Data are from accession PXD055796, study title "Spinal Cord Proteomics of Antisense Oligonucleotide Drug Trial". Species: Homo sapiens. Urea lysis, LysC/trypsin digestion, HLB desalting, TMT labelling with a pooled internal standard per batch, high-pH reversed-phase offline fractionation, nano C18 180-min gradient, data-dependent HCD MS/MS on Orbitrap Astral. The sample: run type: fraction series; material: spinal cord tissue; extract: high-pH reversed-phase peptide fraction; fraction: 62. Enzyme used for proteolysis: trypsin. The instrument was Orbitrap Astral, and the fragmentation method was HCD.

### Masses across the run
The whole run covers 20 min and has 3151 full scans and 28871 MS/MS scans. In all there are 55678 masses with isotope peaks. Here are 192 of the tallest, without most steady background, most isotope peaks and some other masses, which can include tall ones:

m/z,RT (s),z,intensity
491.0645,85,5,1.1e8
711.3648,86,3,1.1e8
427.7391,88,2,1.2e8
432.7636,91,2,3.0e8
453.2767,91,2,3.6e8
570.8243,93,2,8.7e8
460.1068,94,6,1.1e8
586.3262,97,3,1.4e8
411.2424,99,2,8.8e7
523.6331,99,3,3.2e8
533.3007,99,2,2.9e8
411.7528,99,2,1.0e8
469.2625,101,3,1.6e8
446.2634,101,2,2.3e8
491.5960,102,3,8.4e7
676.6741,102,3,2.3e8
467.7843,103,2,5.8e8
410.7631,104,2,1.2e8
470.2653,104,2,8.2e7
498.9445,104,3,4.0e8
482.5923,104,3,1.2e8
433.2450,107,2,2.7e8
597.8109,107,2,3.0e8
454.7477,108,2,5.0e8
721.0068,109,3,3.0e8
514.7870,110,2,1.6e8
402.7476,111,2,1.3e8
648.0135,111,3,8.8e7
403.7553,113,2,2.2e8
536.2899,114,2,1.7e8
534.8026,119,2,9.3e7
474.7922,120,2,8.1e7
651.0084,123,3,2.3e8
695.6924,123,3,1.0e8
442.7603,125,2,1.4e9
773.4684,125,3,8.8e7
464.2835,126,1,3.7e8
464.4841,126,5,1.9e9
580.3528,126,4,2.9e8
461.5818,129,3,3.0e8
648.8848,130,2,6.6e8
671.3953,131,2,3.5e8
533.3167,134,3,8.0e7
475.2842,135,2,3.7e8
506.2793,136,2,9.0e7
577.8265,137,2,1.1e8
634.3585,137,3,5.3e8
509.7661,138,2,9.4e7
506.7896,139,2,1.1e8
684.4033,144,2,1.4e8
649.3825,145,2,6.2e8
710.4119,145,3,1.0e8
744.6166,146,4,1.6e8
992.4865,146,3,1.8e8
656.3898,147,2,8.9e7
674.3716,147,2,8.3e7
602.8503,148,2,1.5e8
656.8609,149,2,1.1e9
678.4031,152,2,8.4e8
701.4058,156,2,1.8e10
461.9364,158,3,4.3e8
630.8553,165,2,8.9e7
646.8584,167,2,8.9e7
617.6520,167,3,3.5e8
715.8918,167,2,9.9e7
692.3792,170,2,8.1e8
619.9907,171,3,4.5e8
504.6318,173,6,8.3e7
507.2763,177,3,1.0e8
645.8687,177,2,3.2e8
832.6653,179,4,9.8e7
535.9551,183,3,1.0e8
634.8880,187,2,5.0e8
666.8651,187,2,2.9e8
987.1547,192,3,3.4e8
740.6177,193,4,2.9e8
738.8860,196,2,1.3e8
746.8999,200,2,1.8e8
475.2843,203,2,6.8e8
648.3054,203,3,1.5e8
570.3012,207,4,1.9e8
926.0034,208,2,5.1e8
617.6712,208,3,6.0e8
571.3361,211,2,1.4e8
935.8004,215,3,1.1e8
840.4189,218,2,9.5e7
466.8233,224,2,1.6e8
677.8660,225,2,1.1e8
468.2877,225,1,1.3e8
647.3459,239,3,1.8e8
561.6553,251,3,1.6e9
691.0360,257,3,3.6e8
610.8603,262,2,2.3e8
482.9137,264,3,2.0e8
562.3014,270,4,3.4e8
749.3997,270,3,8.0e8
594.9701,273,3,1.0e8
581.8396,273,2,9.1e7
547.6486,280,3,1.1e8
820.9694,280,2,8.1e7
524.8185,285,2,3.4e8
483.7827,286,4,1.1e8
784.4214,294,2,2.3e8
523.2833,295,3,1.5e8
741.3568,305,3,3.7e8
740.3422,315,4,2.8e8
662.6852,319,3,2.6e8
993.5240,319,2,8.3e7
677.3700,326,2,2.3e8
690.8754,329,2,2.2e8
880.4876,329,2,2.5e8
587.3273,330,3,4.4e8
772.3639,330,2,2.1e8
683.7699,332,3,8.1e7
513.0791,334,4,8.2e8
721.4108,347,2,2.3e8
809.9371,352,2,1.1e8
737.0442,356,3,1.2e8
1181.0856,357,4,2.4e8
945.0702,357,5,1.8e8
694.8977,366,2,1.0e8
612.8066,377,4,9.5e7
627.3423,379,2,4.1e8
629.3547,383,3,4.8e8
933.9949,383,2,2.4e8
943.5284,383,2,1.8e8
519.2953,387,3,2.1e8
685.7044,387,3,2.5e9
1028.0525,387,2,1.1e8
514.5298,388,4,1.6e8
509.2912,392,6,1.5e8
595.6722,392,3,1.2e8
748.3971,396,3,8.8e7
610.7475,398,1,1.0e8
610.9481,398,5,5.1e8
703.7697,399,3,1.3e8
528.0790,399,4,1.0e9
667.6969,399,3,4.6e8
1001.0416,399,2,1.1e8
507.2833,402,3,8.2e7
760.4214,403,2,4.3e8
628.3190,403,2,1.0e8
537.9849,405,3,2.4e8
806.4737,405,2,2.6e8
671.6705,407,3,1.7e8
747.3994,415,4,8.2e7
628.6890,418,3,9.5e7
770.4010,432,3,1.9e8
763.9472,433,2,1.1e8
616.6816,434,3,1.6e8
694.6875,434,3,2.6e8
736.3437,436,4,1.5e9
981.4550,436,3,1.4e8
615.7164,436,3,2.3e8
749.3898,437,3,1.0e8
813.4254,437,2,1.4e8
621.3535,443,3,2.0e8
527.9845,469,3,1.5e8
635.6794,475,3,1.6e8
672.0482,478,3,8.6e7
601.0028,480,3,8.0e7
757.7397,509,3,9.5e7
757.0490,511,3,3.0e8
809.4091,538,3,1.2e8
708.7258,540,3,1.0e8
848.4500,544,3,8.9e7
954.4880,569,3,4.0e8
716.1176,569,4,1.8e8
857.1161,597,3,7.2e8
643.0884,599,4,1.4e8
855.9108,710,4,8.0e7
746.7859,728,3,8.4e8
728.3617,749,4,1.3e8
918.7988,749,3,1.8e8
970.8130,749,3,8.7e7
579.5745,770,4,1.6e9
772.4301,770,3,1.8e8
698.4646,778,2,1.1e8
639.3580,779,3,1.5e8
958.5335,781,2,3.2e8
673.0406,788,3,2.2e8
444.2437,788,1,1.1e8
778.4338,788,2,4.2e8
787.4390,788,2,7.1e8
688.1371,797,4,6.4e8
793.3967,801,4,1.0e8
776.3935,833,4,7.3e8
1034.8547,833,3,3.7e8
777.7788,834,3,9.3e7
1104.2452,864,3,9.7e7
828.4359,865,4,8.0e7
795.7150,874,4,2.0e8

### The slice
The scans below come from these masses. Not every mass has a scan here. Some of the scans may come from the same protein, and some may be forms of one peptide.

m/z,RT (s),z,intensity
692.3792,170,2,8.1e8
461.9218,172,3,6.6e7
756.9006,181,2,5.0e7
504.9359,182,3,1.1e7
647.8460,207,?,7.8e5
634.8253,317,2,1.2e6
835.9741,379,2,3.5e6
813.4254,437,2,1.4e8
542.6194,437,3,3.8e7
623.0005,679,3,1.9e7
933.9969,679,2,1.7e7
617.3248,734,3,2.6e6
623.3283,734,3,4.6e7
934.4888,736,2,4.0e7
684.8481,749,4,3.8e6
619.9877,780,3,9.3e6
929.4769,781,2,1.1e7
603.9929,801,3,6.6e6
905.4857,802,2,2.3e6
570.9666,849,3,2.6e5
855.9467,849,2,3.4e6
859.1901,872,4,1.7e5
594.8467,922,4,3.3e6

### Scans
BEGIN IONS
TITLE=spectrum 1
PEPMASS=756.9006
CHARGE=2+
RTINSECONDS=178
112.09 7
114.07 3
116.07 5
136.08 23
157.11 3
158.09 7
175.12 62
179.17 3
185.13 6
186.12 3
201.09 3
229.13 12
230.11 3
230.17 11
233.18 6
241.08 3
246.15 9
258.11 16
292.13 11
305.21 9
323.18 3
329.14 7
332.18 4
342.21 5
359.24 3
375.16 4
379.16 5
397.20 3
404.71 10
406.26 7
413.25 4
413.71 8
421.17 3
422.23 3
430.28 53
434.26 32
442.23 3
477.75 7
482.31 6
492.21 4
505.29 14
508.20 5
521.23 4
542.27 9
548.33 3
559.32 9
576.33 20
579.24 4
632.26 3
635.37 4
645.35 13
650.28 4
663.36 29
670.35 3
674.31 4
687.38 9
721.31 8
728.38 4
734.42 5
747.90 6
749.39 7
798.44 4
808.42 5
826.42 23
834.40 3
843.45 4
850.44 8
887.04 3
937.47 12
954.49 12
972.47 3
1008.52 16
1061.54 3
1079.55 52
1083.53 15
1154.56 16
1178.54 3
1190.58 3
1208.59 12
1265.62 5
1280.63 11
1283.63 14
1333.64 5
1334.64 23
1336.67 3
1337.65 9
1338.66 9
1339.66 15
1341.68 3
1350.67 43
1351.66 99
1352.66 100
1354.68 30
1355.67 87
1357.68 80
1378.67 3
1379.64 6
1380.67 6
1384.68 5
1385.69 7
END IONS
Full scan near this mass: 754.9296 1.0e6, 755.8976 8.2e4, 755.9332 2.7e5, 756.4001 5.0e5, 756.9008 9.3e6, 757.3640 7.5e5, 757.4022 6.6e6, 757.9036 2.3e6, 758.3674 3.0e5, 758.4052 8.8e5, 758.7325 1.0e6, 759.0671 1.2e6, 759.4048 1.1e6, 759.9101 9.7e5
Ranking:
- (+304.21)-EAASYQEALAR, 0.99
Protein: Glial fibrillary acidic protein (GFAP, P14136)
Peak annotations:
- R-NH3 immonium, 112.09
- Y immonium, 136.08
- y1-H2O, 157.11
- y1-NH3, 158.09
- y1, 175.12
- y2-NH3, 229.13
- internal AAS, 230.11
- y2, 246.15
- tag ion, 305.21
- internal QEA, 329.14
- y3-NH3, 342.21
- y3, 359.24
- internal SYQ, 379.16
- a1, 406.26
- y4-NH3, 413.25
- internal YQE, 421.17
- y4, 430.28
- b1, 434.26
- internal QEAL, 442.23
- internal YQEA, 492.21
- b2, 505.29
- internal SYQE, 508.20
- a3, 548.33
- y5, 559.32
- b3, 576.33
- a4, 635.37
- b4-H2O, 645.35
- b4, 663.36
- y6-NH3, 670.35
- y6, 687.38
- precursor-H2O++, 747.90
- a5, 798.44
- b5-H2O, 808.42
- b5, 826.42
- y7, 850.44
- y8, 937.47
- b6, 954.49
- y9, 1008.52
- y10-H2O, 1061.54
- y10, 1079.55
- b7, 1083.53
- b8, 1154.56

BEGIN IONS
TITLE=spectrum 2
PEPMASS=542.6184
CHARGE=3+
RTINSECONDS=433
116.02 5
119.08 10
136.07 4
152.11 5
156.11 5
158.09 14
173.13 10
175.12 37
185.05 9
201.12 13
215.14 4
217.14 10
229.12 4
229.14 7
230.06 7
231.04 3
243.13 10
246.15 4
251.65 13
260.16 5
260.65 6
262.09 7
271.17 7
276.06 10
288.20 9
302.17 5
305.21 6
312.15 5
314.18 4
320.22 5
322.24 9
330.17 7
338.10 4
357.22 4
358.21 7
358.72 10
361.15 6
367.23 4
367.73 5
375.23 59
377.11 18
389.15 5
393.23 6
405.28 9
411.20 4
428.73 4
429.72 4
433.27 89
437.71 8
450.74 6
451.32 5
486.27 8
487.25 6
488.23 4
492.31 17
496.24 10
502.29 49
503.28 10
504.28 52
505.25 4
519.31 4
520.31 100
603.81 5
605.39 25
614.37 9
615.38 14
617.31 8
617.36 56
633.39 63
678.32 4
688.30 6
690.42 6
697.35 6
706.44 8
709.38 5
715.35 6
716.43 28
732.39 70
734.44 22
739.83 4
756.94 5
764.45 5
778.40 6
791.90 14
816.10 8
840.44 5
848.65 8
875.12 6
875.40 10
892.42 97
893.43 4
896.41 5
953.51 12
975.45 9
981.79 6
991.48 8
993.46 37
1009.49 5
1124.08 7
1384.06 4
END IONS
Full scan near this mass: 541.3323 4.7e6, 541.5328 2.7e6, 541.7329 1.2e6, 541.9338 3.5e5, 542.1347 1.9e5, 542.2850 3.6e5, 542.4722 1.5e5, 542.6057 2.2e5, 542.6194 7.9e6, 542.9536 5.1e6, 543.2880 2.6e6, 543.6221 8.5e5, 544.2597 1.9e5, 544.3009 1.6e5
Ranking:
- (+304.21)-QSLTC(+57.02)DLESLR, 0.99
Protein: Glial fibrillary acidic protein (GFAP, P14136)
Peak annotations:
- y1-NH3, 158.09
- internal SL-CO, 173.13
- y1, 175.12
- internal SL, 201.12
- internal LT, 215.14
- internal DL, 229.12
- internal LE, 243.13
- internal TC(+57.02), 262.09
- y2-NH3, 271.17
- internal C(+57.02)D, 276.06
- y2, 288.20
- internal SLT, 302.17
- tag ion, 305.21
- internal LES-H2O, 312.15
- internal LES, 330.17
- y3-H2O, 357.22
- y3-NH3, 358.21
- y3, 375.23
- internal TC(+57.02)D, 377.11
- internal C(+57.02)DL, 389.15
- a1, 405.28
- b1, 433.27
- y7-H2O++, 437.71
- y4-H2O, 486.27
- y4-NH3, 487.25
- y8-H2O++, 488.23
- a2, 492.31
- b2-H2O, 502.29
- b2-NH3, 503.28
- y4, 504.28
- b2, 520.31
- a3, 605.39
- b3-H2O, 615.38
- y5, 617.36
- b3, 633.39
- a4, 706.44
- y6-NH3, 715.35
- b4-H2O, 716.43
- y6, 732.39
- b4, 734.44
- y7, 892.42
- y8-H2O, 975.45
- b6-H2O, 991.48
- y8, 993.46
- b6, 1009.49

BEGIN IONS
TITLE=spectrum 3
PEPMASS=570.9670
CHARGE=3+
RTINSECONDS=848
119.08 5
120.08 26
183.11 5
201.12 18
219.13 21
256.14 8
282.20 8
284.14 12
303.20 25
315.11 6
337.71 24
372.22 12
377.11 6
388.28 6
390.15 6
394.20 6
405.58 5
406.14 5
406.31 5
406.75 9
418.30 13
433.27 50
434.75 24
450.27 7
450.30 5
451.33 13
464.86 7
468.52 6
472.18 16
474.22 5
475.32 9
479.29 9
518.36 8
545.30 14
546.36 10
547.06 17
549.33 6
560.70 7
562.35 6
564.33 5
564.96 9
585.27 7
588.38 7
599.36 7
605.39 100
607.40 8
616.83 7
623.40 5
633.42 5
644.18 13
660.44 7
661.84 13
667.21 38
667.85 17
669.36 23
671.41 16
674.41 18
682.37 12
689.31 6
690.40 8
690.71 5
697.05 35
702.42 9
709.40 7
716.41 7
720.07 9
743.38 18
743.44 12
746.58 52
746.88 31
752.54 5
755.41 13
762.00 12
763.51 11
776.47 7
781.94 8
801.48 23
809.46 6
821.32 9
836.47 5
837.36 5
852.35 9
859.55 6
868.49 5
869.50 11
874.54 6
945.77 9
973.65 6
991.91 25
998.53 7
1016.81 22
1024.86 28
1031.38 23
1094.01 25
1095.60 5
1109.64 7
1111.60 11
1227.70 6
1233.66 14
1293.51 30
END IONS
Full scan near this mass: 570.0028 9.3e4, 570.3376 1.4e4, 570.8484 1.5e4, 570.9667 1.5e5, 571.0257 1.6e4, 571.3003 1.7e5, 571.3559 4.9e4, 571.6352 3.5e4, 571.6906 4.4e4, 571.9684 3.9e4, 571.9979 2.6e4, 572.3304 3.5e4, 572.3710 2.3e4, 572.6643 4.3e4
Ranking:
- (+304.21)-QLQSLTC(+57.02)DLESL, 0.60
Protein: Glial fibrillary acidic protein (GFAP, P14136), if the peptide is right
Peak annotations:
- y2-H2O, 201.12
- y2, 219.13
- b1, 433.27
- a2, 518.36
- b2, 546.36
- precursor-H2O+++, 564.96
- b3, 674.41
- b4-H2O, 743.44
- y7, 837.36
- b5, 874.54

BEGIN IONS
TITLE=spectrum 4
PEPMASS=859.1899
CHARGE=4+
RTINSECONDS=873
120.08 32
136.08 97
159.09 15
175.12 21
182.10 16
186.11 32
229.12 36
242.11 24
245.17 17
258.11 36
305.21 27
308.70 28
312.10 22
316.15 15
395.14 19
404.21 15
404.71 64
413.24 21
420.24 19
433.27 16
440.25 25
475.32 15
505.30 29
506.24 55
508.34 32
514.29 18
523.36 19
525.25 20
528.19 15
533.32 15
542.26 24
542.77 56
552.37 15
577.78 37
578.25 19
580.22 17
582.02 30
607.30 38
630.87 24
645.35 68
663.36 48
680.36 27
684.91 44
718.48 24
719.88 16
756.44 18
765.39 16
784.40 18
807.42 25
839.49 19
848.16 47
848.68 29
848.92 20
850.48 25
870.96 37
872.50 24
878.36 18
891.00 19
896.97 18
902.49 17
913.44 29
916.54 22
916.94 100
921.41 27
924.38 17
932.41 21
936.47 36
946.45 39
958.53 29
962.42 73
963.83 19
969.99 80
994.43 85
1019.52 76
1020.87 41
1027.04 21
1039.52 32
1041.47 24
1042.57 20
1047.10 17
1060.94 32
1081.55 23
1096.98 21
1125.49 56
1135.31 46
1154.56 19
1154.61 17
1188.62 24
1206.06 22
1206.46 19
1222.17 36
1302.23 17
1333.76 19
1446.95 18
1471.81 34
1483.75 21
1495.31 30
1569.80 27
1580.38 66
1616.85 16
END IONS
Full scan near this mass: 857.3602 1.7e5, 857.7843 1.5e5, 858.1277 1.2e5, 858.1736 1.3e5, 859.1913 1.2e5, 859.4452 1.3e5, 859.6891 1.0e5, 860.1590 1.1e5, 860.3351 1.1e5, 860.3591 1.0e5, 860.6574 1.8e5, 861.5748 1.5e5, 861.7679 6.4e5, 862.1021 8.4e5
Ranking:
- (+304.21)-EAASYQEALARLEEEGQSLK(+304.21)DEMAR selected as M+1, 0.90
Protein: Glial fibrillary acidic protein (GFAP, P14136)
Peak annotations:
- Y immonium, 136.08
- y1, 175.12
- tag ion, 305.21
- b2, 505.30
- y4, 506.24
- b4-H2O, 645.35
- b4, 663.36
- y10++, 719.88
- y11++, 784.40
- y12++, 848.92
- y13++, 913.44
- b6-H2O, 936.47
- y14++, 969.99
- b22+++, 1019.52
- y15-NH3++, 1039.52
- b17-H2O++, 1081.55
- b8, 1154.56

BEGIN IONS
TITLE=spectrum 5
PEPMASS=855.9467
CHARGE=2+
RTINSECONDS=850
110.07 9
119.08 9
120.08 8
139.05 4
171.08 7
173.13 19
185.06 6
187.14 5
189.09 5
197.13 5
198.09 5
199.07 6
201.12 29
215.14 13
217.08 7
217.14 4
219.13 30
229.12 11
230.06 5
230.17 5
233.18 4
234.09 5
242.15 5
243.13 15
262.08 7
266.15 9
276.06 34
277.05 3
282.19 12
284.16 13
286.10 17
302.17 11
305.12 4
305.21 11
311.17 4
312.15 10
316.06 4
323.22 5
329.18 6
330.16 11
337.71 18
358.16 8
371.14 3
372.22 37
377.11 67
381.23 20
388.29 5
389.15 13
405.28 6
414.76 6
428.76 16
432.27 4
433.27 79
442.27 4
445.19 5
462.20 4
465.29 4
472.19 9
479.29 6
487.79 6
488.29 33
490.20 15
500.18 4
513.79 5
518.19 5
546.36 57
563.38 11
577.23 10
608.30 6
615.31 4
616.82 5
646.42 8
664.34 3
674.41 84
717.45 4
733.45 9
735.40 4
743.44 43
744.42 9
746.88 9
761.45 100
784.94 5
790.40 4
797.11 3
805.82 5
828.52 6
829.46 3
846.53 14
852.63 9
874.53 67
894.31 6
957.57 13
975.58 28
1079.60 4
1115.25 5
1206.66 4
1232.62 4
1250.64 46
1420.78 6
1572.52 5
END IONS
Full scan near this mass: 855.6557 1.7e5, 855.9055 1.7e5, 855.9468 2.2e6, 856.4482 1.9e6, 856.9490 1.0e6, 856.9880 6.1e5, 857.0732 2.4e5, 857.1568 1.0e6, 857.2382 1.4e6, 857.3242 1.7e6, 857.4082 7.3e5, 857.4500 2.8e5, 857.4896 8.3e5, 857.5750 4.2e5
Ranking:
- (+304.21)-QLQSLTC(+57.02)DLESL, 0.99
Protein: Glial fibrillary acidic protein (GFAP, P14136)
Peak annotations:
- internal LT-CO, 187.14
- internal ES-CO, 189.09
- internal LT-H2O, 197.13
- internal ES-H2O, 199.07
- y2-H2O, 201.12
- internal LT, 215.14
- internal ES, 217.08
- y2, 219.13
- internal DL, 229.12
- internal TC(+57.02)-CO, 234.09
- internal LQ, 242.15
- internal LE, 243.13
- internal TC(+57.02), 262.08
- internal C(+57.02)D, 276.06
- internal SLT-H2O, 284.16
- internal SLT, 302.17
- tag ion, 305.21
- internal LQS-H2O, 311.17
- internal LQS, 329.18
- y3-H2O, 330.16
- internal TC(+57.02)D, 377.11
- internal C(+57.02)DL, 389.15
- a1, 405.28
- b1, 433.27
- internal LQSL, 442.27
- internal DLES, 445.19
- internal SLTC(+57.02), 462.20
- internal LTC(+57.02)D, 490.20
- internal C(+57.02)DLE, 518.19
- b2, 546.36
- a3, 646.42
- b3, 674.41
- a4, 733.45
- b4-H2O, 743.44
- b4-NH3, 744.42
- b4, 761.45
- a5, 846.53
- b5, 874.53
- b6-H2O, 957.57
- b6, 975.58
- b8-H2O, 1232.62
- b8, 1250.64

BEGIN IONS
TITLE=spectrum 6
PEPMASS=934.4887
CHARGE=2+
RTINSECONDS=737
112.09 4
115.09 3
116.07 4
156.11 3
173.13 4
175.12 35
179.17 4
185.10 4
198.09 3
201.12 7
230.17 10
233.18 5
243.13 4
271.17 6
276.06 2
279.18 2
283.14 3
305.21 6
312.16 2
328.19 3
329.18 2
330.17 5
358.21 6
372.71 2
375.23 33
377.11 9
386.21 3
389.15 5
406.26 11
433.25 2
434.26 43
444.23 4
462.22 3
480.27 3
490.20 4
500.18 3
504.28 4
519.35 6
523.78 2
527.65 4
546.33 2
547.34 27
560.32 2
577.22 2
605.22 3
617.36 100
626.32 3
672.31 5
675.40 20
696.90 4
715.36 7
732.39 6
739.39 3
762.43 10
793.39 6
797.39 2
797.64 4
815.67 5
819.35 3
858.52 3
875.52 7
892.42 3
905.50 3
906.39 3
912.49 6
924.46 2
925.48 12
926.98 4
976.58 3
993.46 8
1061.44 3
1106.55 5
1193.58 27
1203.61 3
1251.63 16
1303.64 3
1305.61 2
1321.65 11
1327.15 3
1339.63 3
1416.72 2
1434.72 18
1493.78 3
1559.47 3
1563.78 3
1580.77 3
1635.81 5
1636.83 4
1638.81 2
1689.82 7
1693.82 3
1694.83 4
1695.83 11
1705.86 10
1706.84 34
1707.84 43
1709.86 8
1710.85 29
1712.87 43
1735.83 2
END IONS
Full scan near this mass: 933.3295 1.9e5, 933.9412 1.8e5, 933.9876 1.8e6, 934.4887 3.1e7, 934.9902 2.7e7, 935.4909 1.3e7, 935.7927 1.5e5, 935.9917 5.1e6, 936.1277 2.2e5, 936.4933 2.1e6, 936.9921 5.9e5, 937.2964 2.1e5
Against scan 2, this peptide measures about 242.13 Da heavier. Shared peaks include that scan's y1, y3, y4, y5, y6, y7 and y8. Moved by the same mass: that scan's b1 to 675.40 (b3 here), b2 to 762.43 (b4 here), b3 to 875.52 (b5 here).
Ranking:
- (+304.21)-Q(+0.98)LQSLTC(+57.02)DLESLR, 0.99
Protein: Glial fibrillary acidic protein (GFAP, P14136)
Peak annotations:
- R-NH3 immonium, 112.09
- internal SL-CO, 173.13
- y1, 175.12
- internal SL, 201.12
- internal LE, 243.13
- y2-NH3, 271.17
- internal C(+57.02)D, 276.06
- tag ion, 305.21
- internal LQS, 329.18
- internal LES, 330.17
- y3-NH3, 358.21
- y3, 375.23
- internal TC(+57.02)D, 377.11
- internal C(+57.02)DL, 389.15
- a1, 406.26
- b1, 434.26
- internal LTC(+57.02)D, 490.20
- y4, 504.28
- a2, 519.35
- b2, 547.34
- y5, 617.36
- b3, 675.40
- y6-NH3, 715.36
- y6, 732.39
- b4, 762.43
- b5, 875.52
- y7, 892.42
- precursor-H2O++, 925.48
- y8, 993.46
- y9, 1106.55
- y10, 1193.58
- y11-H2O, 1303.64
- y11, 1321.65
- y12-H2O, 1416.72
- y12, 1434.72
- b11, 1580.77

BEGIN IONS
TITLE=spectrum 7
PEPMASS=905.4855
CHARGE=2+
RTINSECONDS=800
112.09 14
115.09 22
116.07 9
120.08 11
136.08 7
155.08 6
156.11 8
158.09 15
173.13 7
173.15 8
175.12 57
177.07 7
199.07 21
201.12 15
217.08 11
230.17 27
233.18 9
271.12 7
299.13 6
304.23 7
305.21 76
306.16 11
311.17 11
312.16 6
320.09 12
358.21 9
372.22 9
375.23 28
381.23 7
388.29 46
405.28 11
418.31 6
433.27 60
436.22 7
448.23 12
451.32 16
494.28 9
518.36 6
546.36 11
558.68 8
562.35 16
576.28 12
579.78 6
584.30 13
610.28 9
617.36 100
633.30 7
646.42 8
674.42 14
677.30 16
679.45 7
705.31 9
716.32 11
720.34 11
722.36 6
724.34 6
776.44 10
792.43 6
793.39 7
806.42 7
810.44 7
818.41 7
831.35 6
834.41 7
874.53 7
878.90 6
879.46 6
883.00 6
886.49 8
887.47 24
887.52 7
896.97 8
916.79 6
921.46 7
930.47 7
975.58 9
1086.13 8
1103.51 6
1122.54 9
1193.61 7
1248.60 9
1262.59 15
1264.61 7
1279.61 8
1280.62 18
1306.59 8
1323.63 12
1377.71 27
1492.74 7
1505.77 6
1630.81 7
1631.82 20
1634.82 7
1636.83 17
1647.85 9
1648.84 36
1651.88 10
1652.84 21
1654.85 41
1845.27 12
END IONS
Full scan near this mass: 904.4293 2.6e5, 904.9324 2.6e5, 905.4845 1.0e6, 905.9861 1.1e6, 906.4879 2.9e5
Relative to scan 6, the neutral mass is about 58.01 Da lighter. The peaks in common include that scan's y1, y3 and y5.
Ranking:
- (+304.21)-QLQSLTCDLESLR, 0.99
Protein: Glial fibrillary acidic protein (GFAP, P14136)
Peak annotations:
- R-NH3 immonium, 112.09
- y1-NH3, 158.09
- y1, 175.12
- tag ion, 305.21
- internal TCD, 320.09
- y3-NH3, 358.21
- y3, 375.23
- a1, 405.28
- b1, 433.27
- a2, 518.36
- b2, 546.36
- y5, 617.36
- a3, 646.42
- b5, 874.53
- precursor-NH3++, 896.97
- b6, 975.58
- b8, 1193.61
- y11, 1264.61
- y12, 1377.71

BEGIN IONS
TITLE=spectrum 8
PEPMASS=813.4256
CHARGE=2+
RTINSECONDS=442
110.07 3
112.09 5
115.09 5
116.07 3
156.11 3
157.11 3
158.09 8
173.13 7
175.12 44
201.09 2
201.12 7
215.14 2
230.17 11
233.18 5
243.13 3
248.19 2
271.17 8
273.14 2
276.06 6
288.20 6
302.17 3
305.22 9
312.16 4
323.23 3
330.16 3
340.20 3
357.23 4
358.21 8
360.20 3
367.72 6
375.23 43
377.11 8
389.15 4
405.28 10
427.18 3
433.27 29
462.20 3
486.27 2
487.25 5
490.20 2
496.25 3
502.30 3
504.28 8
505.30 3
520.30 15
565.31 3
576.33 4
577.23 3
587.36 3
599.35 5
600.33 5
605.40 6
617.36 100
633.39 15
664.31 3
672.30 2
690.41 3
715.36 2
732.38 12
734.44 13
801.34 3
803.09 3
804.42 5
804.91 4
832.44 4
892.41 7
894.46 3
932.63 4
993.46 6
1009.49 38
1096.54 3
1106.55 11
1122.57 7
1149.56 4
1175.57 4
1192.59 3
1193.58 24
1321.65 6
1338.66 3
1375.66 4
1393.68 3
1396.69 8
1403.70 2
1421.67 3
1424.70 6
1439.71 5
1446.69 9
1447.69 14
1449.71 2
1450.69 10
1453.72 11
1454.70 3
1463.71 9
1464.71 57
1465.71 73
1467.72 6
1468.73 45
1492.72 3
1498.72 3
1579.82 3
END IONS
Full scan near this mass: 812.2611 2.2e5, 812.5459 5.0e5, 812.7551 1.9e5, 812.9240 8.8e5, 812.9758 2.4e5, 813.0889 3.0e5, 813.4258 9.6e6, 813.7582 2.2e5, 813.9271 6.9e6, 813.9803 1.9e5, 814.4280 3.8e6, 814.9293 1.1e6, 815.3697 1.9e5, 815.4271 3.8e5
The same neutral mass as scan 2, in a different charge state and at about the same time. Shared peaks include that scan's y1, y2, y3, y4, y5, y6, y7 and y8.
Ranking:
- (+304.21)-QSLTC(+57.02)DLESLR, 0.99
Protein: Glial fibrillary acidic protein (GFAP, P14136)
Peak annotations:
- R-NH3 immonium, 112.09
- y1-H2O, 157.11
- y1-NH3, 158.09
- internal SL-CO, 173.13
- y1, 175.12
- internal SL, 201.12
- internal LT, 215.14
- internal LE, 243.13
- y2-NH3, 271.17
- internal C(+57.02)D, 276.06
- y2, 288.20
- internal SLT, 302.17
- tag ion, 305.22
- internal LES-H2O, 312.16
- internal LES, 330.16
- y3-H2O, 357.23
- y3-NH3, 358.21
- y3, 375.23
- internal TC(+57.02)D, 377.11
- internal C(+57.02)DL, 389.15
- a1, 405.28
- b1, 433.27
- internal SLTC(+57.02), 462.20
- y4-H2O, 486.27
- y4-NH3, 487.25
- internal LTC(+57.02)D, 490.20
- b2-H2O, 502.30
- y4, 504.28
- b2, 520.30
- y5-H2O, 599.35
- y5-NH3, 600.33
- a3, 605.40
- y5, 617.36
- b3, 633.39
- y6-NH3, 715.36
- y6, 732.38
- b4, 734.44
- precursor-H2O++, 804.42
- precursor-NH3++, 804.91
- y7, 892.41
- b5, 894.46
- y8, 993.46
- b6, 1009.49
- y9, 1106.55
- b7, 1122.57
- y10-H2O, 1175.57
- y10, 1193.58
- b9, 1338.66

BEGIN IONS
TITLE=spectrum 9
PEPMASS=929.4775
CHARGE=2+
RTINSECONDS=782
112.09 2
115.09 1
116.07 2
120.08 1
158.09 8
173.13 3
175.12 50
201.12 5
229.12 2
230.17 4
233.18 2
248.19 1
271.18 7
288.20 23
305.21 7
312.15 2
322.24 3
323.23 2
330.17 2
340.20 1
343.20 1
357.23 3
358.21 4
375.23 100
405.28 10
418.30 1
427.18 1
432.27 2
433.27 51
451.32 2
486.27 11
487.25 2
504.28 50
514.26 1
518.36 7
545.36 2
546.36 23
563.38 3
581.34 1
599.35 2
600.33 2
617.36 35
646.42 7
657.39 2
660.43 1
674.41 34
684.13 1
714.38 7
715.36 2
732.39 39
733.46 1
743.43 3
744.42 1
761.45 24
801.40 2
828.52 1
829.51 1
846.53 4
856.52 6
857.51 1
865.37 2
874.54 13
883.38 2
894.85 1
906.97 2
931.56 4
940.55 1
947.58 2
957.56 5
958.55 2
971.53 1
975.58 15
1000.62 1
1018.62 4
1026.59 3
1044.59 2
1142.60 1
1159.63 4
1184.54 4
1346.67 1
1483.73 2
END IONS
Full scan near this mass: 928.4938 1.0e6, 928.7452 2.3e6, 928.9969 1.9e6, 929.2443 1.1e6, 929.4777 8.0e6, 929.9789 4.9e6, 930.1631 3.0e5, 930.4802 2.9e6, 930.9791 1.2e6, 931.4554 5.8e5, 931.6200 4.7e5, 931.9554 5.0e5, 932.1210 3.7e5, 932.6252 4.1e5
Compared with scan 7, this peptide measures about 47.98 Da heavier. The peaks in common include that scan's b1, b2, b5, b6, y1, y3 and y5.
Ranking:
- (+304.21)-QLQSLTC(+47.98)DLESLR, 0.90
Protein: Glial fibrillary acidic protein (GFAP, P14136)
Peak annotations:
- R-NH3 immonium, 112.09
- y1-NH3, 158.09
- internal SL-CO, 173.13
- y1, 175.12
- internal SL, 201.12
- internal DL, 229.12
- y2-NH3, 271.18
- y2, 288.20
- tag ion, 305.21
- internal LES-H2O, 312.15
- internal LES, 330.17
- y3-H2O, 357.23
- y3-NH3, 358.21
- y3, 375.23
- a1, 405.28
- b1, 433.27
- y4-H2O, 486.27
- y4-NH3, 487.25
- y4, 504.28
- a2, 518.36
- b2, 546.36
- y5-H2O, 599.35
- y5-NH3, 600.33
- y5, 617.36
- a3, 646.42
- b3-NH3, 657.39
- b3, 674.41
- y6-H2O, 714.38
- y6-NH3, 715.36
- y6, 732.39
- a4, 733.46
- b4-H2O, 743.43
- b4-NH3, 744.42
- b4, 761.45
- a5, 846.53
- b5-H2O, 856.52
- b5-NH3, 857.51
- y7-H2O, 865.37
- b5, 874.54
- y7, 883.38
- a6, 947.58
- b6-H2O, 957.56
- b6-NH3, 958.55
- b6, 975.58
- y10, 1184.54
- b10, 1483.73

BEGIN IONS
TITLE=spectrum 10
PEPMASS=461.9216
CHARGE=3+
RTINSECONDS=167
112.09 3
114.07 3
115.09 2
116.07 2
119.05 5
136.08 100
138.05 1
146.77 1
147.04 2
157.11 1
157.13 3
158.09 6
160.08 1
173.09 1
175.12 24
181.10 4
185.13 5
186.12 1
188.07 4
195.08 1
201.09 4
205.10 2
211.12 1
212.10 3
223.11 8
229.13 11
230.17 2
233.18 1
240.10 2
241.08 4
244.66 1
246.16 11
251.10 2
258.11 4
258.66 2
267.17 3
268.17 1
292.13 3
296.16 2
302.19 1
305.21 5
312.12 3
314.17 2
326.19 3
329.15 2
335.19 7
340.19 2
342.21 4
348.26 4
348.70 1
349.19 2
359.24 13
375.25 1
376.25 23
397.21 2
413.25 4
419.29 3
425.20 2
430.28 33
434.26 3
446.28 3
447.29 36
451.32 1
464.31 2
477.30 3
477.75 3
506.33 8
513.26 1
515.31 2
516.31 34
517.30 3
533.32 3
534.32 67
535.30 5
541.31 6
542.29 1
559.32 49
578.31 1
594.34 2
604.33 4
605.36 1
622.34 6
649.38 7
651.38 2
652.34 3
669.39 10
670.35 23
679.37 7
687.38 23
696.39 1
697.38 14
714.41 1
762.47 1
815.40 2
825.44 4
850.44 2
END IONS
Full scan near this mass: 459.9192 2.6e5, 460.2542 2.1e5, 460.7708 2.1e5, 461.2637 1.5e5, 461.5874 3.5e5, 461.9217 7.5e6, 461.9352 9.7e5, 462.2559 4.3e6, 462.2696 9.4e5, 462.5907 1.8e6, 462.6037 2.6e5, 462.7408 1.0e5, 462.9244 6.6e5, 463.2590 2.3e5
Relative to scan 1, the neutral mass is about 129.04 Da lighter. Shared peaks include scan 1's y1, y2, y3, y4, y5, y6 and y7. Shifted by that mass: that scan's b2 to 376.25 (b1 here), b3 to 447.29 (b2 here), b4 to 534.32 (b3 here), b5 to 697.38 (b4 here), b6 to 825.44 (b5 here).
Ranking:
- (+304.21)-AASYQEALAR, 0.99
Protein: Glial fibrillary acidic protein (GFAP, P14136)
Peak annotations:
- R-NH3 immonium, 112.09
- Y immonium, 136.08
- y1-H2O, 157.11
- internal AL-CO, 157.13
- y1-NH3, 158.09
- internal EA-CO, 173.09
- y1, 175.12
- internal AL, 185.13
- internal EA, 201.09
- internal SY-CO, 223.11
- y2-NH3, 229.13
- internal QE-H2O, 240.10
- y2, 246.16
- internal SY, 251.10
- internal QE, 258.11
- internal YQ, 292.13
- internal EAL-H2O, 296.16
- tag ion, 305.21
- internal EAL, 314.17
- internal QEA, 329.15
- y6-H2O++, 335.19
- y3-NH3, 342.21
- a1, 348.26
- y3, 359.24
- b1, 376.25
- y4-NH3, 413.25
- a2, 419.29
- y4, 430.28
- b2, 447.29
- a3, 506.33
- b3-H2O, 516.31
- b3, 534.32
- y5-H2O, 541.31
- y5-NH3, 542.29
- y5, 559.32
- a4, 669.39
- y6-NH3, 670.35
- b4-H2O, 679.37
- y6, 687.38
- b4, 697.38
- b5, 825.44
- y7, 850.44

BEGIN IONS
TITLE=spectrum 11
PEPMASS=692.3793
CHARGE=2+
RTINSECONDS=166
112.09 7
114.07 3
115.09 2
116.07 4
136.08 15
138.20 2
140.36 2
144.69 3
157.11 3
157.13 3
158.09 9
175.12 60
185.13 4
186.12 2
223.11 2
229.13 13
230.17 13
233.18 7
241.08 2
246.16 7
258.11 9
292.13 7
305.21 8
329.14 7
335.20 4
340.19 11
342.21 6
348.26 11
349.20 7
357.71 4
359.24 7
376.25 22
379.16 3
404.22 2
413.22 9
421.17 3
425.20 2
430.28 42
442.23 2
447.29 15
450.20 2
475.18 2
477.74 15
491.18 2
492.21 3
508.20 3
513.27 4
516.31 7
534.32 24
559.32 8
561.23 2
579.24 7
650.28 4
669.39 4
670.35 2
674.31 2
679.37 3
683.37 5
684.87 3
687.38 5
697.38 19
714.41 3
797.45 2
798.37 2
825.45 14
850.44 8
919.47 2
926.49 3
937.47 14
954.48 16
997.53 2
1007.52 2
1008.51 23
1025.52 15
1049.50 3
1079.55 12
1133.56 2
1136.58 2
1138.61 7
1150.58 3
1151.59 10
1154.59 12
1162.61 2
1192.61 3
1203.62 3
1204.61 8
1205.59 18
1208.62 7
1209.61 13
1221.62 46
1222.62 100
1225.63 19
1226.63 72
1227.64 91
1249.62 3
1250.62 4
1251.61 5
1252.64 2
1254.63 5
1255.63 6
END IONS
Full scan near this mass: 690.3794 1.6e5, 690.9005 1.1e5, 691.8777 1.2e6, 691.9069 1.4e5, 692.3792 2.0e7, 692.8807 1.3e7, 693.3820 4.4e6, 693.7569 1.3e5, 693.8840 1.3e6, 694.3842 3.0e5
The same neutral mass as scan 10, in a different charge state and at about the same time. The peaks in common include scan 10's b5, y1, y2, y3, y4, y5, y6 and y7.
Ranking:
- (+304.21)-AASYQEALAR, 0.99
Protein: Glial fibrillary acidic protein (GFAP, P14136)
Peak annotations:
- R-NH3 immonium, 112.09
- Y immonium, 136.08
- y1-H2O, 157.11
- y1-NH3, 158.09
- y1, 175.12
- y2-NH3, 229.13
- y2, 246.16
- tag ion, 305.21
- internal QEA, 329.14
- y3-NH3, 342.21
- a1, 348.26
- y3, 359.24
- b1, 376.25
- internal SYQ, 379.16
- internal YQE, 421.17
- y4, 430.28
- internal QEAL, 442.23
- b2, 447.29
- internal ASYQ, 450.20
- internal YQEA, 492.21
- internal SYQE, 508.20
- b3-H2O, 516.31
- b3, 534.32
- y5, 559.32
- a4, 669.39
- y6-NH3, 670.35
- b4-H2O, 679.37
- precursor-H2O++, 683.37
- y6, 687.38
- b4, 697.38
- a5, 797.45
- b5, 825.45
- y7, 850.44
- y8-H2O, 919.47
- a6, 926.49
- y8, 937.47
- b6, 954.48
- a7, 997.53
- b7-H2O, 1007.52
- y9, 1008.51
- b7, 1025.52
- b8, 1138.61
- b9-NH3, 1192.61

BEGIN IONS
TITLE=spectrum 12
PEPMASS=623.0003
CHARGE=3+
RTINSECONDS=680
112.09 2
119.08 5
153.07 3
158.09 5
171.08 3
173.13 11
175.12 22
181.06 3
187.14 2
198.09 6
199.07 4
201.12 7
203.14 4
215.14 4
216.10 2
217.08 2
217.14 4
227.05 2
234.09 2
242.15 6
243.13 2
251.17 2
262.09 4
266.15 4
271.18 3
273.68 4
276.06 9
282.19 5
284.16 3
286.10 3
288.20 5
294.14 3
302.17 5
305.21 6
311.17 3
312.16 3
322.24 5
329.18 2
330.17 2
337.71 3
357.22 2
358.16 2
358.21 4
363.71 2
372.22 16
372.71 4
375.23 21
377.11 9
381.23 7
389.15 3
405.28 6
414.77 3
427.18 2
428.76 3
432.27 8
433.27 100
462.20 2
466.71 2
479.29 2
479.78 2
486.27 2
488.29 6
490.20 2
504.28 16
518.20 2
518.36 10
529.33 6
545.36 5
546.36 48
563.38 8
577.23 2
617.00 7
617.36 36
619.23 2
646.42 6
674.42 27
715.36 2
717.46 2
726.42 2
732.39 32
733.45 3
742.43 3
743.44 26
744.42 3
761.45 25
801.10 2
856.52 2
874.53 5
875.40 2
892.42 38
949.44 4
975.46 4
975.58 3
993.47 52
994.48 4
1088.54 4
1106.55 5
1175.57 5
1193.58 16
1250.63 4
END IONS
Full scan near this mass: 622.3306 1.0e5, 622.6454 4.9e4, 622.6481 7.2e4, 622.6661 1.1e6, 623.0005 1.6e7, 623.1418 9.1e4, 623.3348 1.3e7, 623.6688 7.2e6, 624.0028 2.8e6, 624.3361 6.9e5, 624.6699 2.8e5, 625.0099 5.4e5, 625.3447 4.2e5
Against scan 7, the neutral mass is about 57.02 Da heavier. Shared peaks include scan 7's b1, b2, b5, b6, y1, y3 and y5. Moved by the same mass: scan 7's b8 to 1250.63.
Ranking:
- (+304.21)-QLQSLTC(+57.02)DLESLR, 0.99
Protein: Glial fibrillary acidic protein (GFAP, P14136)
Peak annotations:
- R-NH3 immonium, 112.09
- y1-NH3, 158.09
- internal SL-CO, 173.13
- y1, 175.12
- internal LT-CO, 187.14
- internal QS-H2O, 198.09
- internal ES-H2O, 199.07
- internal SL, 201.12
- internal LT, 215.14
- internal QS, 216.10
- internal ES, 217.08
- internal TC(+57.02)-CO, 234.09
- internal LQ, 242.15
- internal LE, 243.13
- internal TC(+57.02), 262.09
- y2-NH3, 271.18
- internal C(+57.02)D, 276.06
- internal SLT-H2O, 284.16
- y2, 288.20
- internal SLT, 302.17
- tag ion, 305.21
- internal LQS-H2O, 311.17
- internal LES-H2O, 312.16
- internal LQS, 329.18
- internal LES, 330.17
- y3-H2O, 357.22
- internal DLE, 358.16
- y3-NH3, 358.21
- y3, 375.23
- internal TC(+57.02)D, 377.11
- internal C(+57.02)DL, 389.15
- a1, 405.28
- b1, 433.27
- internal SLTC(+57.02), 462.20
- y4-H2O, 486.27
- internal LTC(+57.02)D, 490.20
- y4, 504.28
- a2, 518.36
- b2-NH3, 529.33
- b2, 546.36
- precursor-H2O+++, 617.00
- y5, 617.36
- a3, 646.42
- b3, 674.42
- y6-NH3, 715.36
- y6, 732.39
- a4, 733.45
- b4-H2O, 743.44
- b4-NH3, 744.42
- b4, 761.45
- b5-H2O, 856.52
- b5, 874.53
- y7-NH3, 875.40
- y7, 892.42
- y8-H2O, 975.46
- b6, 975.58
- y8, 993.47
- y9-H2O, 1088.54
- y9, 1106.55
- y10-H2O, 1175.57
- y10, 1193.58
- b8, 1250.63

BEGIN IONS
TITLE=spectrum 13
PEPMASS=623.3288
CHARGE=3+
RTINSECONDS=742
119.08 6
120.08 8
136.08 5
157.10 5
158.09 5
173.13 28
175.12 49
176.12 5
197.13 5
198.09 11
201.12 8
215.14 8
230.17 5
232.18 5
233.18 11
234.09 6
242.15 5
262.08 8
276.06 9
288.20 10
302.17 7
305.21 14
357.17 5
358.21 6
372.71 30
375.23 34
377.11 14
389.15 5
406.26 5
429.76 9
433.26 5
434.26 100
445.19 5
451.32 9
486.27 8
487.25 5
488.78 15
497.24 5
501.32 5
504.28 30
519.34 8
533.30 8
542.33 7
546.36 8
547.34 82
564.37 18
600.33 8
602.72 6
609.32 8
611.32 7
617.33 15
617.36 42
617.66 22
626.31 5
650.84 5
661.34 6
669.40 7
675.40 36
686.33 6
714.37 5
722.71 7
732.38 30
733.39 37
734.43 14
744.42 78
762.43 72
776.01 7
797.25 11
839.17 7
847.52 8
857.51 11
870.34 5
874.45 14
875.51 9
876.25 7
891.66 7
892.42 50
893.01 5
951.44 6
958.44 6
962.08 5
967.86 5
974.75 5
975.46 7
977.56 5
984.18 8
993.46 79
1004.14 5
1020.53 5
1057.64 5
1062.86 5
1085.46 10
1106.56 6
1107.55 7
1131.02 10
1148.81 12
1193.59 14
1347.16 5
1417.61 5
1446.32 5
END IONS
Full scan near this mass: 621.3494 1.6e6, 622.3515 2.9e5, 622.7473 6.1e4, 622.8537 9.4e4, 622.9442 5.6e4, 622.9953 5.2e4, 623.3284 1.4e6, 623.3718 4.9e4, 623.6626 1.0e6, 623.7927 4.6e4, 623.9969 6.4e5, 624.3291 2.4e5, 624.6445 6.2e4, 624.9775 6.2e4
Same neutral mass as scan 6, in a different charge state and at about the same time. The peaks in common include scan 6's y1, y3, y4, y5, y6, y7, y8 and y10.
Ranking:
- (+304.21)-Q(+0.98)LQSLTC(+57.02)DLESLR, 0.99
Protein: Glial fibrillary acidic protein (GFAP, P14136)
Peak annotations:
- y1-NH3, 158.09
- internal SL-CO, 173.13
- y1, 175.12
- internal LT-H2O, 197.13
- internal SL, 201.12
- internal LT, 215.14
- internal TC(+57.02)-CO, 234.09
- internal LQ, 242.15
- internal TC(+57.02), 262.08
- internal C(+57.02)D, 276.06
- y2, 288.20
- internal SLT, 302.17
- tag ion, 305.21
- y3-NH3, 358.21
- y3, 375.23
- internal TC(+57.02)D, 377.11
- internal C(+57.02)DL, 389.15
- a1, 406.26
- b1, 434.26
- internal DLES, 445.19
- y4-H2O, 486.27
- y4-NH3, 487.25
- y8++, 497.24
- y4, 504.28
- a2, 519.34
- b2, 547.34
- y5-NH3, 600.33
- precursor-H2O+++, 617.33
- y5, 617.36
- precursor-NH3+++, 617.66
- b3, 675.40
- y6-H2O, 714.37
- y6, 732.38
- a4, 734.43
- b4-H2O, 744.42
- b4, 762.43
- a5, 847.52
- b5-H2O, 857.51
- b5, 875.51
- y7, 892.42
- y8-H2O, 975.46
- y8, 993.46
- y10, 1193.59

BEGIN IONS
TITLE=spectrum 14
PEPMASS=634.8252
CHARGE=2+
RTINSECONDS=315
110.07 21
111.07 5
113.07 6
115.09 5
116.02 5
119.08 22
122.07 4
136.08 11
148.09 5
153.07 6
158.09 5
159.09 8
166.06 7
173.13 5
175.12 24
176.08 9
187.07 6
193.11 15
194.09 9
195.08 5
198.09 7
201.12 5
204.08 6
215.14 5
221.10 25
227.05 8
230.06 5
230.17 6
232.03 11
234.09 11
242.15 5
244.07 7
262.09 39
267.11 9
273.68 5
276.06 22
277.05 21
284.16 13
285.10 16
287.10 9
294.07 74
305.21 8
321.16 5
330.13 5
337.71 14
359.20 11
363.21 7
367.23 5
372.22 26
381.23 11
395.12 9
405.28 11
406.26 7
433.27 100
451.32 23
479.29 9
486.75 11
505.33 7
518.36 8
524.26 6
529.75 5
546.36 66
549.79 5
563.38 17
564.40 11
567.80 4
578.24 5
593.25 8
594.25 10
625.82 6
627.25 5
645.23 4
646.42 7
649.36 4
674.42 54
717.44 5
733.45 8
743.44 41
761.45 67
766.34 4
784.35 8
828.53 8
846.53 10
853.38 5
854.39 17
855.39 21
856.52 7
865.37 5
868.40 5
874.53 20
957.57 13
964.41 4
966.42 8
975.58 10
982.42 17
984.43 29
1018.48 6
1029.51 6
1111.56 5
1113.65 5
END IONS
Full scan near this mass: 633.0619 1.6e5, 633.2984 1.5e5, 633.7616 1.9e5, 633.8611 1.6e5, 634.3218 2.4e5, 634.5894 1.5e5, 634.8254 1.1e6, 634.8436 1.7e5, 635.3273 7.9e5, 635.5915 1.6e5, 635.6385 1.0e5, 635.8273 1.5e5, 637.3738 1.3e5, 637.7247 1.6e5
Relative to scan 5, this peptide measures about 442.24 Da lighter. Shared peaks include scan 5's b1, b2, b3, b4, b5 and b6.
Ranking:
- (+304.21)-QLQSLTC(+57.02)D, 0.99
Protein: Glial fibrillary acidic protein (GFAP, P14136)
Peak annotations:
- y2-H2O, 276.06
- y2, 294.07
- tag ion, 305.21
- y3, 395.12
- a1, 405.28
- b1, 433.27
- a2, 518.36
- b2, 546.36
- precursor-H2O++, 625.82
- a3, 646.42
- b3, 674.42
- a4, 733.45
- b4-H2O, 743.44
- b4, 761.45
- a5, 846.53
- b5-H2O, 856.52
- b5, 874.53
- b6-H2O, 957.57
- b6, 975.58

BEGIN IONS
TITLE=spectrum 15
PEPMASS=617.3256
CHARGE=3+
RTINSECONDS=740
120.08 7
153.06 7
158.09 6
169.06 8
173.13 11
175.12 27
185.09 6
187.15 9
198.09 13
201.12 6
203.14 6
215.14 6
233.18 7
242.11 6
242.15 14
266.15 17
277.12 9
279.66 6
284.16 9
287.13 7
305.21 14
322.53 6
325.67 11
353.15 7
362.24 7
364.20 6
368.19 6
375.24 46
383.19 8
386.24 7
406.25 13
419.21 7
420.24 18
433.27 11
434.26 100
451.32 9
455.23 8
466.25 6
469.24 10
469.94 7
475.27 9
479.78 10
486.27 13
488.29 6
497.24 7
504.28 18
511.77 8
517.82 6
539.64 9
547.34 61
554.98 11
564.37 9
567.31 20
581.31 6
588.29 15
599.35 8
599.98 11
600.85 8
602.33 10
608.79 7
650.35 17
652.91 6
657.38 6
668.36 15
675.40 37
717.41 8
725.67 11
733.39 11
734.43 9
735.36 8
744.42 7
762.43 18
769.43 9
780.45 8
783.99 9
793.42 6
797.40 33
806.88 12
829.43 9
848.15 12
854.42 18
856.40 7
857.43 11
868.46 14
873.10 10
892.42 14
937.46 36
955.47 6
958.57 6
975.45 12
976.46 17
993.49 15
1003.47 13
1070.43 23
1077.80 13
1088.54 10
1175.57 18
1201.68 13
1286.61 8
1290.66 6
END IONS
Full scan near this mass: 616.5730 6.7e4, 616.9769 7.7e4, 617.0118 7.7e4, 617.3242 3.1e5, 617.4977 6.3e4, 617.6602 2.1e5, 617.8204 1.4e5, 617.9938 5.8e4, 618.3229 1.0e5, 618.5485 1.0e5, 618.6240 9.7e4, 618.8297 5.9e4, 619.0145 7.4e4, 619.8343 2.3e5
Relative to scan 12, the neutral mass is about 17.02 Da lighter. Shared peaks include scan 12's b1, y1, y3, y4 and y7. Moved by the same mass: that scan's b3 to 657.38, b4 to 744.42, b6 to 958.57.
Ranking:
- (+304.21)-QLQ(-17.03)SLTC(+57.02)DLESLR, 0.65
- (+304.21)-Q(-17.03)LQSLTC(+57.02)DLESLR, 0.05
The fragments leave the site open.
Protein: Glial fibrillary acidic protein (GFAP, P14136), if the peptide is right
Peak annotations (best match):
- y1-NH3, 158.09
- y1, 175.12
- tag ion, 305.21
- y3, 375.24
- b1, 433.27
- y4-H2O, 486.27
- y8++, 497.24
- y4, 504.28
- y10-H2O++, 588.29
- y5-H2O, 599.35
- b3, 657.38
- b4, 744.42
- y7, 892.42
- b6, 958.57
- y8-H2O, 975.45
- y9-H2O, 1088.54
- y10-H2O, 1175.57
- y11-H2O, 1286.61

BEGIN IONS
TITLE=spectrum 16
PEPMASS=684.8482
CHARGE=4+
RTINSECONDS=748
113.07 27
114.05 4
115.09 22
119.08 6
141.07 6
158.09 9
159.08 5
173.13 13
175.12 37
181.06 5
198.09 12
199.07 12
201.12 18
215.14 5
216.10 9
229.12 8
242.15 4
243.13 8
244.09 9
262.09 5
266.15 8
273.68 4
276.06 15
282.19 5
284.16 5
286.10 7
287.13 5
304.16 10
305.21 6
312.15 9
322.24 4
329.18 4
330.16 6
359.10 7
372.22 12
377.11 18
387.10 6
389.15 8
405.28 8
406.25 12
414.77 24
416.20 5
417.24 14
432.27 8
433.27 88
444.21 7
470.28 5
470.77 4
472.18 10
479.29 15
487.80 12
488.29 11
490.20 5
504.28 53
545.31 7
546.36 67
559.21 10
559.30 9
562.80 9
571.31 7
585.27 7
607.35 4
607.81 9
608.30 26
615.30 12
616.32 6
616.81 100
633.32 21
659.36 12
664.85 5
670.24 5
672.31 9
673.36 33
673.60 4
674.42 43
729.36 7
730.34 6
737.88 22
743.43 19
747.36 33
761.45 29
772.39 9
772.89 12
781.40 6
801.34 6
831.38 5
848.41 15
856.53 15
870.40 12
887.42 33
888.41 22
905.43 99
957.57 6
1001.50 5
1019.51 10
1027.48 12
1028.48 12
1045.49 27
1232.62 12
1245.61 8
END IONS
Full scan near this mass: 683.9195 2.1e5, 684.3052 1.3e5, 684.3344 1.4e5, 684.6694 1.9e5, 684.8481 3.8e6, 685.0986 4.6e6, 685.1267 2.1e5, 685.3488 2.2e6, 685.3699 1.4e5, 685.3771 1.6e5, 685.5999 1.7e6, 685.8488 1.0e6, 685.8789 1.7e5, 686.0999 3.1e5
Ranking: no peptide assigned

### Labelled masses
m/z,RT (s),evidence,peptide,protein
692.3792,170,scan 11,(+304.21)-AASYQEALAR,GFAP
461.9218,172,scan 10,(+304.21)-AASYQEALAR,GFAP
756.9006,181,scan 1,(+304.21)-EAASYQEALAR,GFAP
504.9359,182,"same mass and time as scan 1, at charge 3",(+304.21)-EAASYQEALAR,GFAP
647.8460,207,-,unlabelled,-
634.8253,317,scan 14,(+304.21)-QLQSLTC(+57.02)D,GFAP
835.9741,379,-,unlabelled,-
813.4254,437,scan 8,(+304.21)-QSLTC(+57.02)DLESLR,GFAP
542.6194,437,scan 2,(+304.21)-QSLTC(+57.02)DLESLR,GFAP
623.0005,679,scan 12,(+304.21)-QLQSLTC(+57.02)DLESLR,GFAP
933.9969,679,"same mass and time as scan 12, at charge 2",(+304.21)-QLQSLTC(+57.02)DLESLR,GFAP
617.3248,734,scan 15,(+304.21)-QLQ(-17.03)SLTC(+57.02)DLESLR (uncertain),"GFAP, if the peptide is right"
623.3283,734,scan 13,(+304.21)-Q(+0.98)LQSLTC(+57.02)DLESLR,GFAP
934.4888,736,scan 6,(+304.21)-Q(+0.98)LQSLTC(+57.02)DLESLR,GFAP
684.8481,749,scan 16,unlabelled,-
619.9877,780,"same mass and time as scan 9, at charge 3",(+304.21)-QLQSLTC(+47.98)DLESLR,GFAP
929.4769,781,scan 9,(+304.21)-QLQSLTC(+47.98)DLESLR,GFAP
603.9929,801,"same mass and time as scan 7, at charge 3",(+304.21)-QLQSLTCDLESLR,GFAP
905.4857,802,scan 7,(+304.21)-QLQSLTCDLESLR,GFAP
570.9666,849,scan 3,(+304.21)-QLQSLTC(+57.02)DLESL (uncertain),"GFAP, if the peptide is right"
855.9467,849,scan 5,(+304.21)-QLQSLTC(+57.02)DLESL,GFAP
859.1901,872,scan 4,(+304.21)-EAASYQEALARLEEEGQSLK(+304.21)DEMAR selected as M+1,GFAP
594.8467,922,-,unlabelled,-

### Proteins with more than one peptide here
- Scans 1, 2, 4, 5, 6, 7, 8, 9, 10, 11, 12, 13 and 14: 7 peptides of Glial fibrillary acidic protein (GFAP, P14136). These scans cover residues 288-300 and 320-344 of its 432 residues. Scans 3 and 15 may belong here too.